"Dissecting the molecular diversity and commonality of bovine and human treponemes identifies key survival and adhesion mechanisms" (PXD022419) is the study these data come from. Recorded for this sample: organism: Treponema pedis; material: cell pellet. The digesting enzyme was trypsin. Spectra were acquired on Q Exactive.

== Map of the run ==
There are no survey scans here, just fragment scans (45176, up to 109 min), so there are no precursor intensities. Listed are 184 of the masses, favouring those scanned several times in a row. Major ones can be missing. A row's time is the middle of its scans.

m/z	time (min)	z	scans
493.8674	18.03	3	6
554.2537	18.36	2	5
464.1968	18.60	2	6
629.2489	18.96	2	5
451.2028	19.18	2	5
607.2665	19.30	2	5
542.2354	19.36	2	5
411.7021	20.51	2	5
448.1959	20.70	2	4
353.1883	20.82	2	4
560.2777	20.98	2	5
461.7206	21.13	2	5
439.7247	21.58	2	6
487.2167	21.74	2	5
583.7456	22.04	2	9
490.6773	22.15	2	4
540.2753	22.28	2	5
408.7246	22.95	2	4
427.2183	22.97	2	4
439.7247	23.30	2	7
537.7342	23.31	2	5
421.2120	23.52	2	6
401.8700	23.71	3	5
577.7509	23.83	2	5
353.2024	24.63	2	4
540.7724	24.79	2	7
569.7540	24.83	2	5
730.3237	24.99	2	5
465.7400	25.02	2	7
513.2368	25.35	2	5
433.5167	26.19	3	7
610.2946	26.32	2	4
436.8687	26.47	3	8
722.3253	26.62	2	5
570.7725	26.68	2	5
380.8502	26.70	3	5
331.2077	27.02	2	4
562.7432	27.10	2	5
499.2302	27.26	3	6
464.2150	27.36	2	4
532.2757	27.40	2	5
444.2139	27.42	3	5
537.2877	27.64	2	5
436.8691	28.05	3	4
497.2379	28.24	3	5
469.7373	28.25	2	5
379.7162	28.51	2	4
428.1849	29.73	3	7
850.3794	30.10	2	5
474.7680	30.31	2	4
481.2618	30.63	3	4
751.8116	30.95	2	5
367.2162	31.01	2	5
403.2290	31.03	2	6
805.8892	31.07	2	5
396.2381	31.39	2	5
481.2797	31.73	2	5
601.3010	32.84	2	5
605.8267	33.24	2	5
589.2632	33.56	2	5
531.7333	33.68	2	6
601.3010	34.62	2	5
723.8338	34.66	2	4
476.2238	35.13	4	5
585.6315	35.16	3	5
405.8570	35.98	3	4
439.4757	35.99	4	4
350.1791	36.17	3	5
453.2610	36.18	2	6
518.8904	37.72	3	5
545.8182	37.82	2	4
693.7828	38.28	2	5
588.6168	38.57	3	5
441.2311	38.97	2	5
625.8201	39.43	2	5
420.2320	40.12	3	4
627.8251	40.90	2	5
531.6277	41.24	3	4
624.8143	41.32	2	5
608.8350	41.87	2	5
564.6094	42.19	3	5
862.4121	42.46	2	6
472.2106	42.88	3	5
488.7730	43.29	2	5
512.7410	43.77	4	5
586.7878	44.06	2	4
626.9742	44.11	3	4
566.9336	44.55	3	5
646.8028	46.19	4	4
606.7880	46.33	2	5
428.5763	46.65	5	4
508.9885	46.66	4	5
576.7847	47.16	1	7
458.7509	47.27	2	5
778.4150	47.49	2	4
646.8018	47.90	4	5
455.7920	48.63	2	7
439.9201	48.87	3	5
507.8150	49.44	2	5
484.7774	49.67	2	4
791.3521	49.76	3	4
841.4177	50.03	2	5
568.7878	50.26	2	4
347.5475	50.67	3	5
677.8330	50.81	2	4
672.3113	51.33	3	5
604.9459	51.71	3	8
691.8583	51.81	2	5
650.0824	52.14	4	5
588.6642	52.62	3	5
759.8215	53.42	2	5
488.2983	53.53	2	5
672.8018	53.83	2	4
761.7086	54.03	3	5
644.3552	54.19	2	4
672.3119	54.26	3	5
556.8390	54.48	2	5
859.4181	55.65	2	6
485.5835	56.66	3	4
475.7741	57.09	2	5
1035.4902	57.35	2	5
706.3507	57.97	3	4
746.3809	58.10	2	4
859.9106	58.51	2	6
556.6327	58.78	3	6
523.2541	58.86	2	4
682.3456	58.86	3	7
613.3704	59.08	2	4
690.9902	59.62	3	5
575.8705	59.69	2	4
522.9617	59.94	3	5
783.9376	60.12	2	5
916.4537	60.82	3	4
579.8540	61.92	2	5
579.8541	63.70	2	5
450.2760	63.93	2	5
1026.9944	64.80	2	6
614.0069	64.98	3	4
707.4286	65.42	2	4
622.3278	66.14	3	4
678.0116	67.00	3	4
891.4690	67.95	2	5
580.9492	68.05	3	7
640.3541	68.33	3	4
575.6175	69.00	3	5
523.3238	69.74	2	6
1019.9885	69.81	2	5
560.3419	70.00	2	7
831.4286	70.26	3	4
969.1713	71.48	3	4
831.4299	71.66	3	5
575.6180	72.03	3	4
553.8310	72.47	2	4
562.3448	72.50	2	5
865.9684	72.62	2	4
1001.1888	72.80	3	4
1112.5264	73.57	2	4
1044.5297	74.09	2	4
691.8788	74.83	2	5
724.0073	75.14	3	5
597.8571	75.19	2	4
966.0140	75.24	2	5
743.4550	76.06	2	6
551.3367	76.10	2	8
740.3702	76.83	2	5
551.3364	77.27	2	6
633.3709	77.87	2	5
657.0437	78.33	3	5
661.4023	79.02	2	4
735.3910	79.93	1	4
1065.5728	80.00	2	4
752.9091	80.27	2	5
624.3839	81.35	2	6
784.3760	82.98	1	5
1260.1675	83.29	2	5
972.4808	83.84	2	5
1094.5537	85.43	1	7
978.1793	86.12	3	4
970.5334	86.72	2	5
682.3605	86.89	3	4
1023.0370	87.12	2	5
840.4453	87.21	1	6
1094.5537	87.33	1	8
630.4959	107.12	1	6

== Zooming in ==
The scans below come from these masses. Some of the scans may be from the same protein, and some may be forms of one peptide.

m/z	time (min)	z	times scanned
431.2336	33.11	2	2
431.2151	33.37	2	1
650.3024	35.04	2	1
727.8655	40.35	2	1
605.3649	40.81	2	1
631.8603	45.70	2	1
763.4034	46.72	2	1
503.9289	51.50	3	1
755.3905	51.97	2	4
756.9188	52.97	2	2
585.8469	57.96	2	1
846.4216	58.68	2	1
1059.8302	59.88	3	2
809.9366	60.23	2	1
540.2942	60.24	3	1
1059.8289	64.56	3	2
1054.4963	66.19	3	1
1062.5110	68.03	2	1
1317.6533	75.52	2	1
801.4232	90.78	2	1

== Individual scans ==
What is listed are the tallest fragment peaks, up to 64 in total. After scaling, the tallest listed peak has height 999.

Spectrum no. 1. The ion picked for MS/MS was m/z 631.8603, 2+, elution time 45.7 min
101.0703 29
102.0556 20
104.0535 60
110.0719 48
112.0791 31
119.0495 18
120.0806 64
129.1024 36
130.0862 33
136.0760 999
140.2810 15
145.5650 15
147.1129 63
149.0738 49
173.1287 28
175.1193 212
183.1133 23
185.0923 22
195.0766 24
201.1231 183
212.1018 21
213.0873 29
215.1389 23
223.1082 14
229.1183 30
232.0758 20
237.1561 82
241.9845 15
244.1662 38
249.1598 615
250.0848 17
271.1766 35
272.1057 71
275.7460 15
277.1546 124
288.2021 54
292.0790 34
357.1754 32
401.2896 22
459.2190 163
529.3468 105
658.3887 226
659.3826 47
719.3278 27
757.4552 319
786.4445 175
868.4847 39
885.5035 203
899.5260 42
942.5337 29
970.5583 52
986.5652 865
Interpretation: YITQVEQIIR (very high)
Ion assignments: 136.08 Imm-Y | 986.57 y8 | 249.16 a2 | 757.46 y6 | 658.39 y5 | 175.12 y1 | 201.12 internal VE-CO | 277.15 b2 | 529.35 y4 | 288.20 y2 | 868.48 y7-NH3 | 271.18 y2-NH3 | 357.18 internal QVE | 229.12 internal VE | 101.07 Imm-Q | 215.14 internal IT | 401.29 y3 | 102.06 Imm-E

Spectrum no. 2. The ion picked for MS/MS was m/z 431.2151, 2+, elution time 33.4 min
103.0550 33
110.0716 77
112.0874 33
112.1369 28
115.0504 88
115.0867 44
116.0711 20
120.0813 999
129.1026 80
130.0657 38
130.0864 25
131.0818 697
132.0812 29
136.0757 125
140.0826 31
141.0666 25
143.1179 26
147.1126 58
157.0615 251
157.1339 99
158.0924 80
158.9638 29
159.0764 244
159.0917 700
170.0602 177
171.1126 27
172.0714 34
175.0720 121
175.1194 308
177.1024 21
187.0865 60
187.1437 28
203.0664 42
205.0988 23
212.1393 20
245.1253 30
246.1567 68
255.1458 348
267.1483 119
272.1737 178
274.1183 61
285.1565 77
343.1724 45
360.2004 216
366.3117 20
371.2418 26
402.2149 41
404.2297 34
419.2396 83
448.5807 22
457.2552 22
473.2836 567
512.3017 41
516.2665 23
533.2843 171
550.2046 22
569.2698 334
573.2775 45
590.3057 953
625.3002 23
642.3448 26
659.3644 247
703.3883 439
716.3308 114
Interpretation: SDWLNAR (very high)
Ion assignments: 159.09 Imm-W | 473.28 y4 | 175.12 y1 | 659.36 y5 | 360.20 y3 | 175.07 a2 | 158.09 y1-NH3 | 246.16 y2 | 343.17 y3-NH3 | 203.07 b2 | 112.09 Imm-R-NH3
Further peaks fit a co-eluting peptide: SALGNFPR/2 at m/z 431.23, with 159.08 b2 | 272.17 y2 | 419.24 y3 | 533.28 y4 | 590.31 y5 | 703.39 y6

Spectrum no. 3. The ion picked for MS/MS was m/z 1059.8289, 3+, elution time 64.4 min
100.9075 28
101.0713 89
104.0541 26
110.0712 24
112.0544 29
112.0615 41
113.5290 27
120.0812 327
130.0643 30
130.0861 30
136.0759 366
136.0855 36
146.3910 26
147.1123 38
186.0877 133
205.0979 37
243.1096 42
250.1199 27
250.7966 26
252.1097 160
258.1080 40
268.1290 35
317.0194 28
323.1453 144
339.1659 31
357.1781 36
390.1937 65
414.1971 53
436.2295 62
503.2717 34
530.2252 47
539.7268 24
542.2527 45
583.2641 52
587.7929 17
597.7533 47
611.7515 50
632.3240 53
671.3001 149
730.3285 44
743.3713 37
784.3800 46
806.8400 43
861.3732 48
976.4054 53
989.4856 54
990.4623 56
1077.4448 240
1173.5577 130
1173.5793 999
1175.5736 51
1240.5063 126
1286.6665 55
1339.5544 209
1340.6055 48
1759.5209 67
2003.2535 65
Interpretation: NHALM[Oxidation]FMDTYVFGQGYLPSTQQEINEK (very high)
Ion assignments: 1173.58 y10 | 136.08 Imm-Y | 120.08 Imm-F | 1077.44 b9 | 252.11 b2 | 671.30 internal PSTQQE | 323.15 b3 | 186.09 internal GQ | 1240.51 b10 | 101.07 Imm-Q | 390.19 y3 | 436.23 b4 | 1286.67 y11 | 989.49 y8 | 632.32 y5 | 976.41 b8 | 414.20 internal PSTQ | 583.26 b5 | 611.75 b10-H2O^2+ | 861.37 b7 | 530.23 b9-H2O^2+ | 542.25 internal PSTQQ | 730.33 b6 | 243.11 internal GQG | 258.11 internal QE | 147.11 y1 | 205.10 internal FG | 357.18 internal EIN | 339.17 internal EIN-H2O | 130.09 y1-NH3 | 104.05 Imm-M | 110.07 Imm-H

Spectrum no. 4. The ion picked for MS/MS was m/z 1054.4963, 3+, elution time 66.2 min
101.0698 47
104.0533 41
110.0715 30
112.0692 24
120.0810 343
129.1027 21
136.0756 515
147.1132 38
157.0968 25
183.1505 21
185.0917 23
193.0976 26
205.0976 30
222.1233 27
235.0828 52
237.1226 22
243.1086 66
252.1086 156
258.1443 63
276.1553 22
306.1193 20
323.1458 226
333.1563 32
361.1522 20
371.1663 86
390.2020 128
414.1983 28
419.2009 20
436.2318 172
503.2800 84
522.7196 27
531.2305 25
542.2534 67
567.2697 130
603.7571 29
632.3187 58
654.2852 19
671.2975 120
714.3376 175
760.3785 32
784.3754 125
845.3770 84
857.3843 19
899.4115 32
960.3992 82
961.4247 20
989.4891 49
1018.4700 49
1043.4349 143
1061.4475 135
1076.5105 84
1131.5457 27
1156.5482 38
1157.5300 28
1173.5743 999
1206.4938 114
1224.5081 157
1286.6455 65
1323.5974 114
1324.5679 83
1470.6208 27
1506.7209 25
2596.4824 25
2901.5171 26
Relative to scan 3, this peptide measures about 16.00 Da lighter. Shared peaks include that scan's b3, b4, y1, y3, y5, y8, y10 and y11. Shifted by that mass: scan 3's b5 to 567.27, b6 to 714.34, b7 to 845.38, b8 to 960.40, b9 to 1061.45.
Interpretation: NHALMFMDTYVFGQGYLPSTQQEINEK (very high)
Ion assignments: 1173.57 y10 | 136.08 Imm-Y | 120.08 Imm-F | 323.15 b3 | 714.34 b6 | 436.23 b4 | 1224.51 b10 | 252.11 b2 | 1043.43 b9-H2O | 1061.45 b9 | 567.27 b5 | 390.20 y3 | 671.30 internal PSTQQE | 1323.60 b11 | 1206.49 b10-H2O | 845.38 b7 | 1076.51 y9 | 503.28 y4 | 960.40 b8 | 542.25 internal PSTQQ | 243.11 internal GQG | 1286.65 y11 | 258.14 y2-H2O | 632.32 y5 | 235.08 b2-NH3 | 989.49 y8 | 101.07 Imm-Q | 104.05 Imm-M | 147.11 y1 | 1156.55 y10-NH3 | 333.16 internal FGQ | 760.38 y6 | 110.07 Imm-H | 205.10 internal FG | 603.76 b10-H2O^2+ | 414.20 internal PSTQ | 522.72 b9-NH3^2+ | 1506.72 y13 | 157.10 internal PS-CO | 531.23 b9^2+ | 185.09 internal PS | 276.16 y2 | 129.10 y1-H2O | 306.12 b3-NH3 | 419.20 b4-NH3

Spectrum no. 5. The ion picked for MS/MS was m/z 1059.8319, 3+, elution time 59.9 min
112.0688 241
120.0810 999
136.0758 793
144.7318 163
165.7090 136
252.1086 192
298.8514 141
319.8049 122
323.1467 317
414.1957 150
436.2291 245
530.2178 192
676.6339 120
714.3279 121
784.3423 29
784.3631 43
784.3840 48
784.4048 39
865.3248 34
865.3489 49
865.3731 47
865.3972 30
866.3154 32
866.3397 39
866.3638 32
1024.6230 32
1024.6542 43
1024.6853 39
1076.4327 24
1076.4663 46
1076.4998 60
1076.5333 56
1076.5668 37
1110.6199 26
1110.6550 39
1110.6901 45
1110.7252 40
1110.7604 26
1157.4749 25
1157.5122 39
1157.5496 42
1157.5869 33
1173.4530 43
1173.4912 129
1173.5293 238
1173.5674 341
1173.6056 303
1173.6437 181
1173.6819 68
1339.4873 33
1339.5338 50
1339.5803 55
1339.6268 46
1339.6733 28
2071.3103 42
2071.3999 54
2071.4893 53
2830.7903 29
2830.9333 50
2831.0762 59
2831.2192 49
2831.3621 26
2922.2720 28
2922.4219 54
Same precursor as scan 3, but 5 min earlier. A modification may sit on another residue here, which would move the fragments between the two sites. Shared peaks include that scan's b2, b3, b4 and y10.
Interpretation: NHALMFM[Oxidation]DTYVFGQGYLPSTQQEINEK (high)
Ion assignments: 120.08 Imm-F | 136.08 Imm-Y | 1173.57 y10 | 323.15 b3 | 436.23 b4 | 252.11 b2 | 530.22 b9-H2O^2+ | 414.20 internal PSTQ | 714.33 b6 | 1076.53 y9 | 1339.58 b11

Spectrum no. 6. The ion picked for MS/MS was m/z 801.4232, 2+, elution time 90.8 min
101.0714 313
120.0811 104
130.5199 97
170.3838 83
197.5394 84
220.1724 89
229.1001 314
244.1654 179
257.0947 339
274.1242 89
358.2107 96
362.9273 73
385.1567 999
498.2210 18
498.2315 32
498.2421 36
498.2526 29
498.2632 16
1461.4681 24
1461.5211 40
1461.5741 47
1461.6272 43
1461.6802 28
Interpretation: C[Pyro-carbamidomethyl]LQLLTGFISQNPK (low)
Ion assignments: 385.16 b3 | 257.09 b2 | 229.10 a2 | 101.07 Imm-Q | 244.17 y2 | 120.08 Imm-F | 358.21 y3 | 498.24 b4

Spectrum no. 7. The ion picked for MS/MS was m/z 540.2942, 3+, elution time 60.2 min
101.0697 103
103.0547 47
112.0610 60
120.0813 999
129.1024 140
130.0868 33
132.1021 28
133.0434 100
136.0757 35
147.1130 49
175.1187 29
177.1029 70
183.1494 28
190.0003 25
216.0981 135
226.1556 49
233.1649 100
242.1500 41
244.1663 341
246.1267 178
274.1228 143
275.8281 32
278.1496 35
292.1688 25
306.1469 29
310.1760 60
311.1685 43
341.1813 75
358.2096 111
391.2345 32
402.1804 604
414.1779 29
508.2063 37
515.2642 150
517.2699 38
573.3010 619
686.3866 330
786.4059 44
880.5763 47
Interpretation: C[Carbamidomethyl]LQLLTGFISQNPK (very high)
Ion assignments: 120.08 Imm-F | 573.30 y5 | 402.18 b3 | 244.17 y2 | 686.39 y6 | 246.13 a2 | 515.26 b4 | 274.12 b2 | 129.10 y1-H2O | 216.10 internal SQ | 358.21 y3 | 101.07 Imm-Q | 133.04 a1 | 341.18 y3-NH3 | 147.11 y1 | 226.16 y2-H2O | 242.15 internal LQ | 278.15 y5-H2O^2+ | 130.09 y1-NH3 | 306.15 internal TGF

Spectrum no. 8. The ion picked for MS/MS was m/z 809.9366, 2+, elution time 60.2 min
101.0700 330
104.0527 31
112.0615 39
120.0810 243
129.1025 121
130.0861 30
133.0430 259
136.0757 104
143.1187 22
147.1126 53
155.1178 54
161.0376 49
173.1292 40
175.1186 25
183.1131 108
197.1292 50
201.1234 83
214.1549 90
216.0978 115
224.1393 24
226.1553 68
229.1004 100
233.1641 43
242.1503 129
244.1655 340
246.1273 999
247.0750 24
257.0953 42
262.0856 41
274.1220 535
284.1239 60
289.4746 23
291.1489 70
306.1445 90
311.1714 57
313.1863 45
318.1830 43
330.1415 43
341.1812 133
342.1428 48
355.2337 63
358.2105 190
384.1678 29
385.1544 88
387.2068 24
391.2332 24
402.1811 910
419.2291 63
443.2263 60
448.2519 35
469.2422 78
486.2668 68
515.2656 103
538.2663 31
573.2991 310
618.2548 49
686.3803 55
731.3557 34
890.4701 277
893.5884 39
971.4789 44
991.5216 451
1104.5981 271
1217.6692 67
The same neutral mass as scan 7, in a different charge state and at about the same time. Shared peaks include that scan's b2, b3, b4, y1, y2, y3, y5 and y6.
Interpretation: C[Carbamidomethyl]LQLLTGFISQNPK (very high)
Ion assignments: 246.13 a2 | 402.18 b3 | 274.12 b2 | 991.52 y9 | 244.17 y2 | 101.07 Imm-Q | 573.30 y5 | 890.47 y8 | 1104.60 y10 | 133.04 a1 | 120.08 Imm-F | 358.21 y3 | 341.18 y3-NH3 | 242.15 internal LQ | 129.10 y1-H2O | 216.10 internal SQ | 183.11 internal IS-H2O | 515.27 b4 | 306.14 internal TGF | 214.15 internal LQ-CO | 385.15 b3-NH3 | 201.12 internal IS | 469.24 y4-NH3 | 486.27 y4 | 226.16 y2-H2O | 355.23 internal LQL | 419.23 internal LTGF | 443.23 internal ISQN | 686.38 y6 | 147.11 y1 | 330.14 internal SQN | 318.18 internal GFI | 173.13 internal IS-CO | 130.09 y1-NH3 | 384.17 b3-H2O

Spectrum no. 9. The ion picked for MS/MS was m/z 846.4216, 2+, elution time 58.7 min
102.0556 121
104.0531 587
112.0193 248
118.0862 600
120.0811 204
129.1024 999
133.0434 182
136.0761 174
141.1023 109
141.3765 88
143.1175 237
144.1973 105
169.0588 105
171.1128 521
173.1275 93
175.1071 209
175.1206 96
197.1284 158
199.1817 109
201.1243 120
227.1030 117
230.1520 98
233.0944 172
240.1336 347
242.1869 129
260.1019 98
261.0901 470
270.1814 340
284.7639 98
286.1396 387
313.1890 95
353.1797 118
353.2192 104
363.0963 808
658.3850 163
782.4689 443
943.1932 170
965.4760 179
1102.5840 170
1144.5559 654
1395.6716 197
Interpretation: IKELQAVC[Carbamidomethyl]SDLMEGV (high)
Ion assignments: 363.10 internal C[Carbamidomethyl]SD | 1144.56 b10 | 118.09 y1 | 104.05 Imm-M | 782.47 b7 | 286.14 y3-H2O | 175.11 y2 | 133.04 Imm-C(cam) | 242.19 b2 | 102.06 Imm-E | 353.22 b3-H2O

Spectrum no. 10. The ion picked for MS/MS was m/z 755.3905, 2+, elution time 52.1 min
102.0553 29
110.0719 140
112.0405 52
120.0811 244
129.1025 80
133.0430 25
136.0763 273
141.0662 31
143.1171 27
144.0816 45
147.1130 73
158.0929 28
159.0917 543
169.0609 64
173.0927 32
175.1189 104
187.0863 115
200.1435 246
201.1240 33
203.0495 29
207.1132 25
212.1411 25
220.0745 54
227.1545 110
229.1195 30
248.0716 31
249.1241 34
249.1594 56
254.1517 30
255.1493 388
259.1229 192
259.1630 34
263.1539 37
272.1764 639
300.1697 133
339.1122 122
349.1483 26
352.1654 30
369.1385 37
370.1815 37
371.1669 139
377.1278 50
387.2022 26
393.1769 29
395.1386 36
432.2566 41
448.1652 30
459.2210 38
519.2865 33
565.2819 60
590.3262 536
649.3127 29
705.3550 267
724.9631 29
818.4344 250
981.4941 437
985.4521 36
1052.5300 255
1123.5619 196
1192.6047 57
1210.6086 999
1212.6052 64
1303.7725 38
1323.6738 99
Interpretation: WLSAAYIDASTGVR (very high)
Ion assignments: 1210.61 y12 | 272.18 a2 | 159.09 Imm-W | 590.33 y6 | 981.49 y9 | 136.08 Imm-Y | 705.36 y7 | 1052.53 y10 | 818.43 y8 | 1123.56 y11 | 300.17 b2 | 175.12 y1 | 1323.67 y13 | 1192.60 y12-H2O | 432.26 y4 | 201.12 internal LS | 519.29 y5 | 229.12 internal ID | 393.18 internal SAAY | 158.09 y1-NH3 | 387.20 b3

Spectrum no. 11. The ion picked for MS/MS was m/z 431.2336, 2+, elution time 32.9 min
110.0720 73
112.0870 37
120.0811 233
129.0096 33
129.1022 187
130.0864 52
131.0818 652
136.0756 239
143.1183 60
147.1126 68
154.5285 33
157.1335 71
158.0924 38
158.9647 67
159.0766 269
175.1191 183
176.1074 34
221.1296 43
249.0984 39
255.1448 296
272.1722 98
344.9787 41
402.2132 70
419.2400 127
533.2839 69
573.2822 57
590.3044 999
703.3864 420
Interpretation: SALGNFPR (very high)
Ion assignments: 131.08 a2 | 703.39 y6 | 255.14 y2-NH3 | 159.08 b2 | 120.08 Imm-F | 175.12 y1 | 419.24 y3 | 272.17 y2 | 402.21 y3-NH3 | 533.28 y4 | 573.28 y5-NH3 | 158.09 y1-NH3 | 112.09 Imm-R-NH3

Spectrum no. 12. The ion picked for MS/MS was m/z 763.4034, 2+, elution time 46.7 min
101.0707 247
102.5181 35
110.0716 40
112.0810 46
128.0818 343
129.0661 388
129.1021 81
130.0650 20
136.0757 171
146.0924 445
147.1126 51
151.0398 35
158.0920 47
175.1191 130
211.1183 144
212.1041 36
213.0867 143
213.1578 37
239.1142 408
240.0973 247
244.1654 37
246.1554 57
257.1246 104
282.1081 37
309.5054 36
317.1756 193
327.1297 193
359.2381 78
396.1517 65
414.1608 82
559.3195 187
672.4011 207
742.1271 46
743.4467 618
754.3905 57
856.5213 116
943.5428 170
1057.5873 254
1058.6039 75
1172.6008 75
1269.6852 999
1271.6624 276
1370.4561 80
Interpretation: QQPDNSIALAELAR (very high)
Ion assignments: 1269.69 y12 | 743.45 y7 | 239.11 b2-H2O | 1057.59 y10 | 101.07 a1 | 240.10 b2-NH3 | 672.40 y6 | 327.13 internal PDN | 559.32 y5 | 943.54 y9 | 213.09 internal PD | 175.12 y1 | 856.52 y8 | 257.12 b2 | 414.16 internal PDNS | 359.24 y3 | 754.39 precursor-H2O^2+ | 246.16 y2 | 158.09 y1-NH3

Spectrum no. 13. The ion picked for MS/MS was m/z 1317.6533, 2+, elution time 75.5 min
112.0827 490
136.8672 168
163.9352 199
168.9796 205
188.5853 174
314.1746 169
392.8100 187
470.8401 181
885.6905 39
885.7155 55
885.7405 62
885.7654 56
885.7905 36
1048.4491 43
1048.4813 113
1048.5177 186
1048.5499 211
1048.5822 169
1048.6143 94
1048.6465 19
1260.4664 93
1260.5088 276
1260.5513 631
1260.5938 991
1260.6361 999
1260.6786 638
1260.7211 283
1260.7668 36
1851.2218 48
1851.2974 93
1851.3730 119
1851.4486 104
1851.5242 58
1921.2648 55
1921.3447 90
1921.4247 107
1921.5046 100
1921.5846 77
Interpretation: EALAAYNNAINLDPDSYLAYIYR selected as M+1 (low)
Ion assignments: 1260.64 y10 | 1048.55 y8 | 314.17 b3

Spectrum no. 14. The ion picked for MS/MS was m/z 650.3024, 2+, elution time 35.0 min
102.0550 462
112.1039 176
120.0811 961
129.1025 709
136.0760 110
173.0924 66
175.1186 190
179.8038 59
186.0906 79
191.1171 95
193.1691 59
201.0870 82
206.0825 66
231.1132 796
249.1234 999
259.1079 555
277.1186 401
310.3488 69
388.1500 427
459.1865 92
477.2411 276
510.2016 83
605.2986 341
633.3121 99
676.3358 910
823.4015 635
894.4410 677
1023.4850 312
Interpretation: EFEAFAQSNTR (very high)
Ion assignments: 249.12 a2 | 120.08 Imm-F | 676.34 y6 | 894.44 y8 | 823.40 y7 | 259.11 b2-H2O | 102.06 a1 | 388.15 b3-H2O | 277.12 b2 | 605.30 y5 | 1023.49 y9 | 477.24 y4 | 175.12 y1 | 459.19 b4-H2O | 201.09 internal EA | 173.09 internal EA-CO

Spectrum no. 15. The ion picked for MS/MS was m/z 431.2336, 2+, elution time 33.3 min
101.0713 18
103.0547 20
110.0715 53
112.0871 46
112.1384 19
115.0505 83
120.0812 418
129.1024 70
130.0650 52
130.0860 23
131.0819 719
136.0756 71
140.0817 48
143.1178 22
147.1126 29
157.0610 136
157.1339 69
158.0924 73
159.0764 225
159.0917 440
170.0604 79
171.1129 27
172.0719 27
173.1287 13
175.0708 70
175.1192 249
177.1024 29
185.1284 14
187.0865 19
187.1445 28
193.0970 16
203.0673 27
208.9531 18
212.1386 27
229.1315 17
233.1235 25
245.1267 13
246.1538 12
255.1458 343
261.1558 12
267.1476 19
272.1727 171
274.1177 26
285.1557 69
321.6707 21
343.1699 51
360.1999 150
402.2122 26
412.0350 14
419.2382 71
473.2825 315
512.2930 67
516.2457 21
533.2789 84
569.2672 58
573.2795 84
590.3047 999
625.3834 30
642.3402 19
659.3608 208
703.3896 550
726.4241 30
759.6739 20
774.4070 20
Same precursor as scan 11 and at about the same time. Recurring here: scan 11's b2, y1, y2, y3, y4 and y6.
Interpretation: SALGNFPR (very high)
Ion assignments: 590.30 b6 | 131.08 a2 | 703.39 y6 | 120.08 Imm-F | 255.15 y2-NH3 | 175.12 y1 | 159.08 b2 | 272.17 y2 | 573.28 y5-NH3 | 533.28 y4 | 158.09 y1-NH3 | 419.24 y3 | 157.13 internal AL-CO | 285.16 internal LGN | 112.09 Imm-R-NH3 | 172.07 internal GN | 171.11 internal LG | 402.21 y3-NH3 | 143.12 internal LG-CO | 267.15 y4^2+ | 185.13 internal AL | 245.13 internal FP

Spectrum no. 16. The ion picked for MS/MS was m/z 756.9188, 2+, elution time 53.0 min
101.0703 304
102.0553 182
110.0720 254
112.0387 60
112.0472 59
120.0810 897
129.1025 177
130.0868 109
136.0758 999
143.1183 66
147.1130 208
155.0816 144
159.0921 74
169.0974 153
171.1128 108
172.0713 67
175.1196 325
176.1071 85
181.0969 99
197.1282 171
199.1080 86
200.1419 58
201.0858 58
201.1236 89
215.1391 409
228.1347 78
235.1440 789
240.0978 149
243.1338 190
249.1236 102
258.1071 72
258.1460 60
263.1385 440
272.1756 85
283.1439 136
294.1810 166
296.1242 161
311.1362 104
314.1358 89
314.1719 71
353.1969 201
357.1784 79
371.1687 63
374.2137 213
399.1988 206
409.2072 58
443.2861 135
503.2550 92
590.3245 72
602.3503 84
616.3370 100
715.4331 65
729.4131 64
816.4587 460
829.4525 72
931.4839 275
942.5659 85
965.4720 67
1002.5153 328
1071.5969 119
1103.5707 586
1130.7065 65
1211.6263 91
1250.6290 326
Interpretation: LEQAELNLNEVLK (high)
Ion assignments: 215.14 a2 | 101.07 Imm-Q | 147.11 y1 | 243.13 b2 | 102.06 Imm-E | 129.10 y1-H2O | 1071.60 y9 | 130.09 y1-NH3 | 942.57 y8 | 602.35 y5 | 715.43 y6
Further peaks fit a co-eluting peptide: VYFTADSLIEAQR/2 at m/z 756.89, with 175.12 y1 | 263.14 b2 | 374.21 y3 | 503.26 y4 | 616.34 y5 | 816.46 y7 | 931.48 y8 | 1002.52 y9 | 1103.57 y10 | 1250.63 y11

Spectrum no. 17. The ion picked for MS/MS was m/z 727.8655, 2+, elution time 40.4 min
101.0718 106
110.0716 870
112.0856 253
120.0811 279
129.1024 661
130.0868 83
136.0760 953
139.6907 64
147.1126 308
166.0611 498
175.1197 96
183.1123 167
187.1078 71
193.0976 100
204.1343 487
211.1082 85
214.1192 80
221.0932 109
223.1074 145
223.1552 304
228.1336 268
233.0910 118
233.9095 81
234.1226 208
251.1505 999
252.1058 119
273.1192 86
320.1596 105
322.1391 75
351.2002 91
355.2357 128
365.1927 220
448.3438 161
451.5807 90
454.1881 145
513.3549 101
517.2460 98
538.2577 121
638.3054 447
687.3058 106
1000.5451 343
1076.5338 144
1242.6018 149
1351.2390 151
Interpretation: LHNMAHLSEAFGK (very high)
Ion assignments: 251.15 b2 | 110.07 Imm-H | 129.10 y1-H2O | 204.13 y2 | 638.31 y6 | 147.11 y1 | 223.16 a2 | 120.08 Imm-F | 365.19 b3 | 454.19 internal HNMA | 687.31 b6-NH3 | 517.25 b9^2+ | 351.20 y3 | 130.09 y1-NH3 | 187.11 y2-NH3

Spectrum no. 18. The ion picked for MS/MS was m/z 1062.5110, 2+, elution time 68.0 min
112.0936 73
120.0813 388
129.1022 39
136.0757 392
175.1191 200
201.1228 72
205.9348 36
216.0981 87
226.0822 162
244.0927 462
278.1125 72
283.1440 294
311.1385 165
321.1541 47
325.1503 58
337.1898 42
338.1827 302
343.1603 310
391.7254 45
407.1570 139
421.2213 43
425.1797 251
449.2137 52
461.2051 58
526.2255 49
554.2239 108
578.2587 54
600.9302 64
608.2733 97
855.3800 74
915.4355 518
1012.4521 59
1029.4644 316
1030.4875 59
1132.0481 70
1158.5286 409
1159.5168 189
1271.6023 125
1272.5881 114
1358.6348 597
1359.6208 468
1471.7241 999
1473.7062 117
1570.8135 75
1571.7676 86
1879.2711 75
Interpretation: FYNEVLSIENPGFFEYR (very high)
Ion assignments: 1471.72 y12 | 1358.63 y11 | 915.44 y7 | 244.09 internal NE | 1158.53 y9 | 136.08 Imm-Y | 120.08 Imm-F | 343.16 internal NEV | 338.18 y2 | 283.14 a2 | 425.18 b3 | 175.12 y1 | 311.14 b2 | 226.08 internal NE-H2O | 407.16 internal YNE | 1271.60 y10 | 554.22 b4 | 216.10 internal NE-CO | 278.11 internal YN | 201.12 internal LS | 1012.45 y8-NH3 | 325.15 internal NEV-H2O | 578.26 internal PGFFE | 449.21 y3-H2O | 526.23 a4 | 321.15 y2-NH3

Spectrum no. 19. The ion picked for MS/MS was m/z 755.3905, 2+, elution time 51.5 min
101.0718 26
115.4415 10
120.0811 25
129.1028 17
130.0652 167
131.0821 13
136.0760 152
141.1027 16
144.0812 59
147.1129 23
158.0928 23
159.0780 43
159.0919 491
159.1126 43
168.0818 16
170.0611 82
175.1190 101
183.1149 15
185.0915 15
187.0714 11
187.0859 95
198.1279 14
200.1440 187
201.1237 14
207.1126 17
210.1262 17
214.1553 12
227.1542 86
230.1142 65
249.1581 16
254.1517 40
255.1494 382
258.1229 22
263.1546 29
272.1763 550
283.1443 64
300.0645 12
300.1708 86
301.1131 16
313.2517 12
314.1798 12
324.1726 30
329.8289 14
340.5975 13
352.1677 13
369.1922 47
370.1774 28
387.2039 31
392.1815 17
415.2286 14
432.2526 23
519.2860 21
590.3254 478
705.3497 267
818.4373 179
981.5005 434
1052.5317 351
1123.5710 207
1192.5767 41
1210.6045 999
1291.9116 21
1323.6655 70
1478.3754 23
The same precursor as scan 10. Recurring here: scan 10's y5, y6, y7, y8, y9, y10, y11 and y12.
Interpretation: WLSAAYIDASTGVR (very high)
Ion assignments: 1210.60 y12 | 272.18 a2 | 159.09 Imm-W | 590.33 y6 | 981.50 y9 | 1052.53 y10 | 705.35 y7 | 1123.57 y11 | 818.44 y8 | 136.08 Imm-Y | 175.12 y1 | 300.17 b2 | 230.11 internal SAA | 369.19 b3-H2O | 159.08 internal SA | 387.20 b3 | 432.25 y4 | 158.09 y1-NH3 | 519.29 y5 | 392.18 internal YID | 415.23 y4-NH3 | 201.12 internal LS | 131.08 internal SA-CO | 314.18 y3-NH3 | 187.07 internal DA

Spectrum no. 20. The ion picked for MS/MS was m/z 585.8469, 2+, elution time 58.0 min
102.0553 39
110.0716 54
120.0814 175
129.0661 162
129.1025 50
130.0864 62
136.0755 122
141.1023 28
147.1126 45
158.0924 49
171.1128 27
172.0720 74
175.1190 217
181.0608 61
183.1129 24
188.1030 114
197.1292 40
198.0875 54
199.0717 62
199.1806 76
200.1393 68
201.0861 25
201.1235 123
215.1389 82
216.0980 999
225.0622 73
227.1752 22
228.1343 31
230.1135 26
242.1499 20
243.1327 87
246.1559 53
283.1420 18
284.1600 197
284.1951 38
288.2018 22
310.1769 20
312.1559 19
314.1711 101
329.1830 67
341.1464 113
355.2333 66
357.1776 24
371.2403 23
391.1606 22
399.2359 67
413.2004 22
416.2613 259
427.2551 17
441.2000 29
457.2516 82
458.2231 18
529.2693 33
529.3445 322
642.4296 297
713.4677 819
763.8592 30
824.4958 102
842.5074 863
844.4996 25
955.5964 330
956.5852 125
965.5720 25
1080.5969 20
Interpretation: TNIEALIGLAR (very high)
Ion assignments: 216.10 b2 | 842.51 y8 | 713.47 y7 | 955.60 y9 | 529.34 y5 | 642.43 y6 | 416.26 y4 | 175.12 y1 | 188.10 a2 | 824.50 y8-H2O | 314.17 internal IEA | 243.13 internal IE | 215.14 internal IE-CO | 199.18 internal LI-CO | 200.14 internal NI-CO | 329.18 b3 | 399.24 y4-NH3 | 355.23 internal ALIG | 199.07 b2-NH3 | 198.09 b2-H2O | 246.16 y2 | 158.09 y1-NH3 | 102.06 Imm-E | 284.20 internal LIG | 228.13 internal NI | 441.20 b4-NH3 | 171.11 internal IG | 201.09 internal EA | 357.18 internal NIE | 227.18 internal LI | 242.15 internal GLA | 312.16 b3-NH3 | 458.22 b4 | 427.26 internal IEAL

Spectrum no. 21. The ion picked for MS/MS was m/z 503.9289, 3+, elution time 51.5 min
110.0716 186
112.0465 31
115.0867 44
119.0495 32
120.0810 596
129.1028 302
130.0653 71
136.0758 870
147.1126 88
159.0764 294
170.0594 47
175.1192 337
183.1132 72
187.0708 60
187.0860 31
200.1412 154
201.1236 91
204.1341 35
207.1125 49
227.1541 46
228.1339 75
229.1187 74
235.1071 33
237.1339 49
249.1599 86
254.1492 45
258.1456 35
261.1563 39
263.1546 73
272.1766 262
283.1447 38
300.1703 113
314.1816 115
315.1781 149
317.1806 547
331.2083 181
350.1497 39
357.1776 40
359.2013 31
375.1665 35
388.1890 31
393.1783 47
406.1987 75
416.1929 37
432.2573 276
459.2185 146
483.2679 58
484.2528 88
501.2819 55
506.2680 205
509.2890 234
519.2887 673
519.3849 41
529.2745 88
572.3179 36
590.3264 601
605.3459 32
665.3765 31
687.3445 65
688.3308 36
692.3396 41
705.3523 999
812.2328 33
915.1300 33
The same neutral mass as scan 10, in a different charge state. Shared peaks include that scan's b2, y1, y4, y5, y6 and y7.
Interpretation: WLSAAYIDASTGVR (very high)
Ion assignments: 705.35 y7 | 136.08 Imm-Y | 519.29 y5 | 590.33 y6 | 175.12 y1 | 159.08 internal SA | 432.26 y4 | 272.18 a2 | 331.21 y3 | 314.18 y3-NH3 | 300.17 b2 | 201.12 internal LS | 529.27 b5 | 229.12 internal ID | 183.11 internal LS-H2O | 687.34 y7-H2O | 187.07 internal DA | 501.28 y5-H2O | 207.11 internal AY-CO | 393.18 internal SAAY | 692.34 b6 | 688.33 y7-NH3 | 572.32 y6-H2O | 258.15 internal TGV | 235.11 internal AY

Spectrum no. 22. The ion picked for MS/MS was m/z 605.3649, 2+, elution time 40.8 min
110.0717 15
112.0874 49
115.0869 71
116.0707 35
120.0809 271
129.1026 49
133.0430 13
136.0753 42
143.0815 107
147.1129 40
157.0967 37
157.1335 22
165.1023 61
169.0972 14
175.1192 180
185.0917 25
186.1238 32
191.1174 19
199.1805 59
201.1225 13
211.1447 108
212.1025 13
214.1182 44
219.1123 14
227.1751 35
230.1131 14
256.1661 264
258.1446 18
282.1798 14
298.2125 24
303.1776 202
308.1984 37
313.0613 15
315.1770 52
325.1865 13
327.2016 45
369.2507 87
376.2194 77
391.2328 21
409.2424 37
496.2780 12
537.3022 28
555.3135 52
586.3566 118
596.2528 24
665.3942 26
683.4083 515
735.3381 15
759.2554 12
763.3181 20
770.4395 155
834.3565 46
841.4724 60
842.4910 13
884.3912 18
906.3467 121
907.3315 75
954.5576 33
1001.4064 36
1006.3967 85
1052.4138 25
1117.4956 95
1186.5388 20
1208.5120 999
Interpretation: AALLASPPLTQK (very high)
Ion assignments: 683.41 y6 | 256.17 b3 | 770.44 y7 | 586.36 y5 | 143.08 b2 | 369.25 b4 | 376.22 y3 | 115.09 a2 | 841.47 y8 | 129.10 y1-H2O | 147.11 y1 | 308.20 internal PPL | 409.24 internal PPLT | 954.56 y9 | 537.30 internal PPLTQ | 665.39 y6-H2O | 298.21 internal ALL | 258.14 y2-NH3

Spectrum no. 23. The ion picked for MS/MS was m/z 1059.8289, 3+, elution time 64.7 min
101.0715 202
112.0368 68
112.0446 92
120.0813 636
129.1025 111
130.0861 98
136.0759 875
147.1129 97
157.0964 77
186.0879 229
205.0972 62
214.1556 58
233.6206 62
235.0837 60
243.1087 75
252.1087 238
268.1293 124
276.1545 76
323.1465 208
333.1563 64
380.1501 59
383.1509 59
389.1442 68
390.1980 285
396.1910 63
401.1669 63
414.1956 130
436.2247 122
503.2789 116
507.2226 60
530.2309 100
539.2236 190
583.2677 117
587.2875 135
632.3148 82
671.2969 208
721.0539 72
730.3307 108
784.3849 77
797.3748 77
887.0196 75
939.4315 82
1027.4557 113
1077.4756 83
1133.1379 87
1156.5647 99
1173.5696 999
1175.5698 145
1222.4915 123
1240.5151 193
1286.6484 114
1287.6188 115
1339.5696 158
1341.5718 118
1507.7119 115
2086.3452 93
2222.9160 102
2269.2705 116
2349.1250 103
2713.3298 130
Same precursor as scan 3 and at about the same time. The peaks in common include scan 3's b5, b6, b10, y1, y3, y5, y10 and y11.
Interpretation: NHALM[Oxidation]FMDTYVFGQGYLPSTQQEINEK (very high)
Ion assignments: 1173.57 y10 | 136.08 Imm-Y | 120.08 Imm-F | 390.20 y3 | 252.11 b2 | 186.09 internal GQ | 671.30 internal PSTQQE | 323.15 b3 | 101.07 Imm-Q | 1240.52 b10 | 539.22 b9^2+ | 1339.57 b11 | 587.29 y10^2+ | 414.20 internal PSTQ | 1222.49 b10-H2O | 436.22 b4 | 583.27 b5 | 503.28 y4 | 1286.65 y11 | 129.10 y1-H2O | 730.33 b6 | 530.23 b9-H2O^2+ | 1156.56 y10-NH3 | 130.09 y1-NH3 | 147.11 y1 | 632.31 y5 | 797.37 b7-CH4SO | 276.15 y2 | 243.11 internal GQG | 333.16 internal FGQ | 205.10 internal FG | 235.08 b2-NH3

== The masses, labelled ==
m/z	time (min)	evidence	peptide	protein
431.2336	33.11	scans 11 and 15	SALGNFPR	Cyclic nucleotide-binding protein (S6A1K9)
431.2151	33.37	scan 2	SDWLNAR	Lipoprotein (S5ZKE5)
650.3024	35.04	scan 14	EFEAFAQSNTR	Cyclic nucleotide-binding protein (S6A1K9)
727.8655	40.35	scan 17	LHNMAHLSEAFGK	Lipoprotein (S6A1W7)
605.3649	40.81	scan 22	AALLASPPLTQK	Cyclic nucleotide-binding protein (S6A1K9)
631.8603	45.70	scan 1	YITQVEQIIR	Cyclic nucleotide-binding protein (S6A1K9)
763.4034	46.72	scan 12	QQPDNSIALAELAR	Lipoprotein (S5ZKE5)
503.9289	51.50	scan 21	WLSAAYIDASTGVR	Lipoprotein (S6A1W7)
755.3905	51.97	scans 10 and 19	WLSAAYIDASTGVR	Lipoprotein (S6A1W7)
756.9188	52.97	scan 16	LEQAELNLNEVLK	Lipoprotein (S5ZKE5)
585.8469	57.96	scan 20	TNIEALIGLAR	Lipoprotein (S5ZKE5)
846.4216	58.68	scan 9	IKELQAVC[Carbamidomethyl]SDLMEGV	Cyclic nucleotide-binding protein (S6A1K9)
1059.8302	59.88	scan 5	NHALMFM[Oxidation]DTYVFGQGYLPSTQQEINEK	Lipoprotein (S6A1W7)
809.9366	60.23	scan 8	C[Carbamidomethyl]LQLLTGFISQNPK	Cyclic nucleotide-binding protein (S6A1K9)
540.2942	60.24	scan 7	C[Carbamidomethyl]LQLLTGFISQNPK	Cyclic nucleotide-binding protein (S6A1K9)
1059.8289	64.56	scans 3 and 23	NHALM[Oxidation]FMDTYVFGQGYLPSTQQEINEK	Lipoprotein (S6A1W7)
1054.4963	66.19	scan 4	NHALMFMDTYVFGQGYLPSTQQEINEK	Lipoprotein (S6A1W7)
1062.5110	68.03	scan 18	FYNEVLSIENPGFFEYR	Lipoprotein (S5ZKE5)
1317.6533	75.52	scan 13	EALAAYNNAINLDPDSYLAYIYR selected as M+1 (uncertain)	Lipoprotein (S5ZKE5), if the peptide is right
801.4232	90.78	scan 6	C[Pyro-carbamidomethyl]LQLLTGFISQNPK (only a guess)	Cyclic nucleotide-binding protein (S6A1K9), if the peptide is right

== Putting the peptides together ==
- Scans 1, 7, 8, 9, 11, 14, 15 and 22: 6 peptides of Cyclic nucleotide-binding protein (TPE_2294, S6A1K9, Treponema pedis). These scans cover residues 58-65, 84-94, 162-171, 264-277 and 308-334 of its 334 residues. Scan 6 may belong here too.
- Scans 2, 12, 16, 18 and 20: 5 peptides of Lipoprotein (TPE_0546, S5ZKE5, Treponema pedis). These scans cover residues 176-186, 194-220, 328-334 and 438-454 of its 462 residues. Scan 13 may belong here too.
- Scans 3, 4, 5, 10, 17, 19, 21 and 23: 3 peptides of Lipoprotein (TPE_2481, S6A1W7, Treponema pedis). These scans cover residues 343-355, 362-375 and 378-404 of its 412 residues.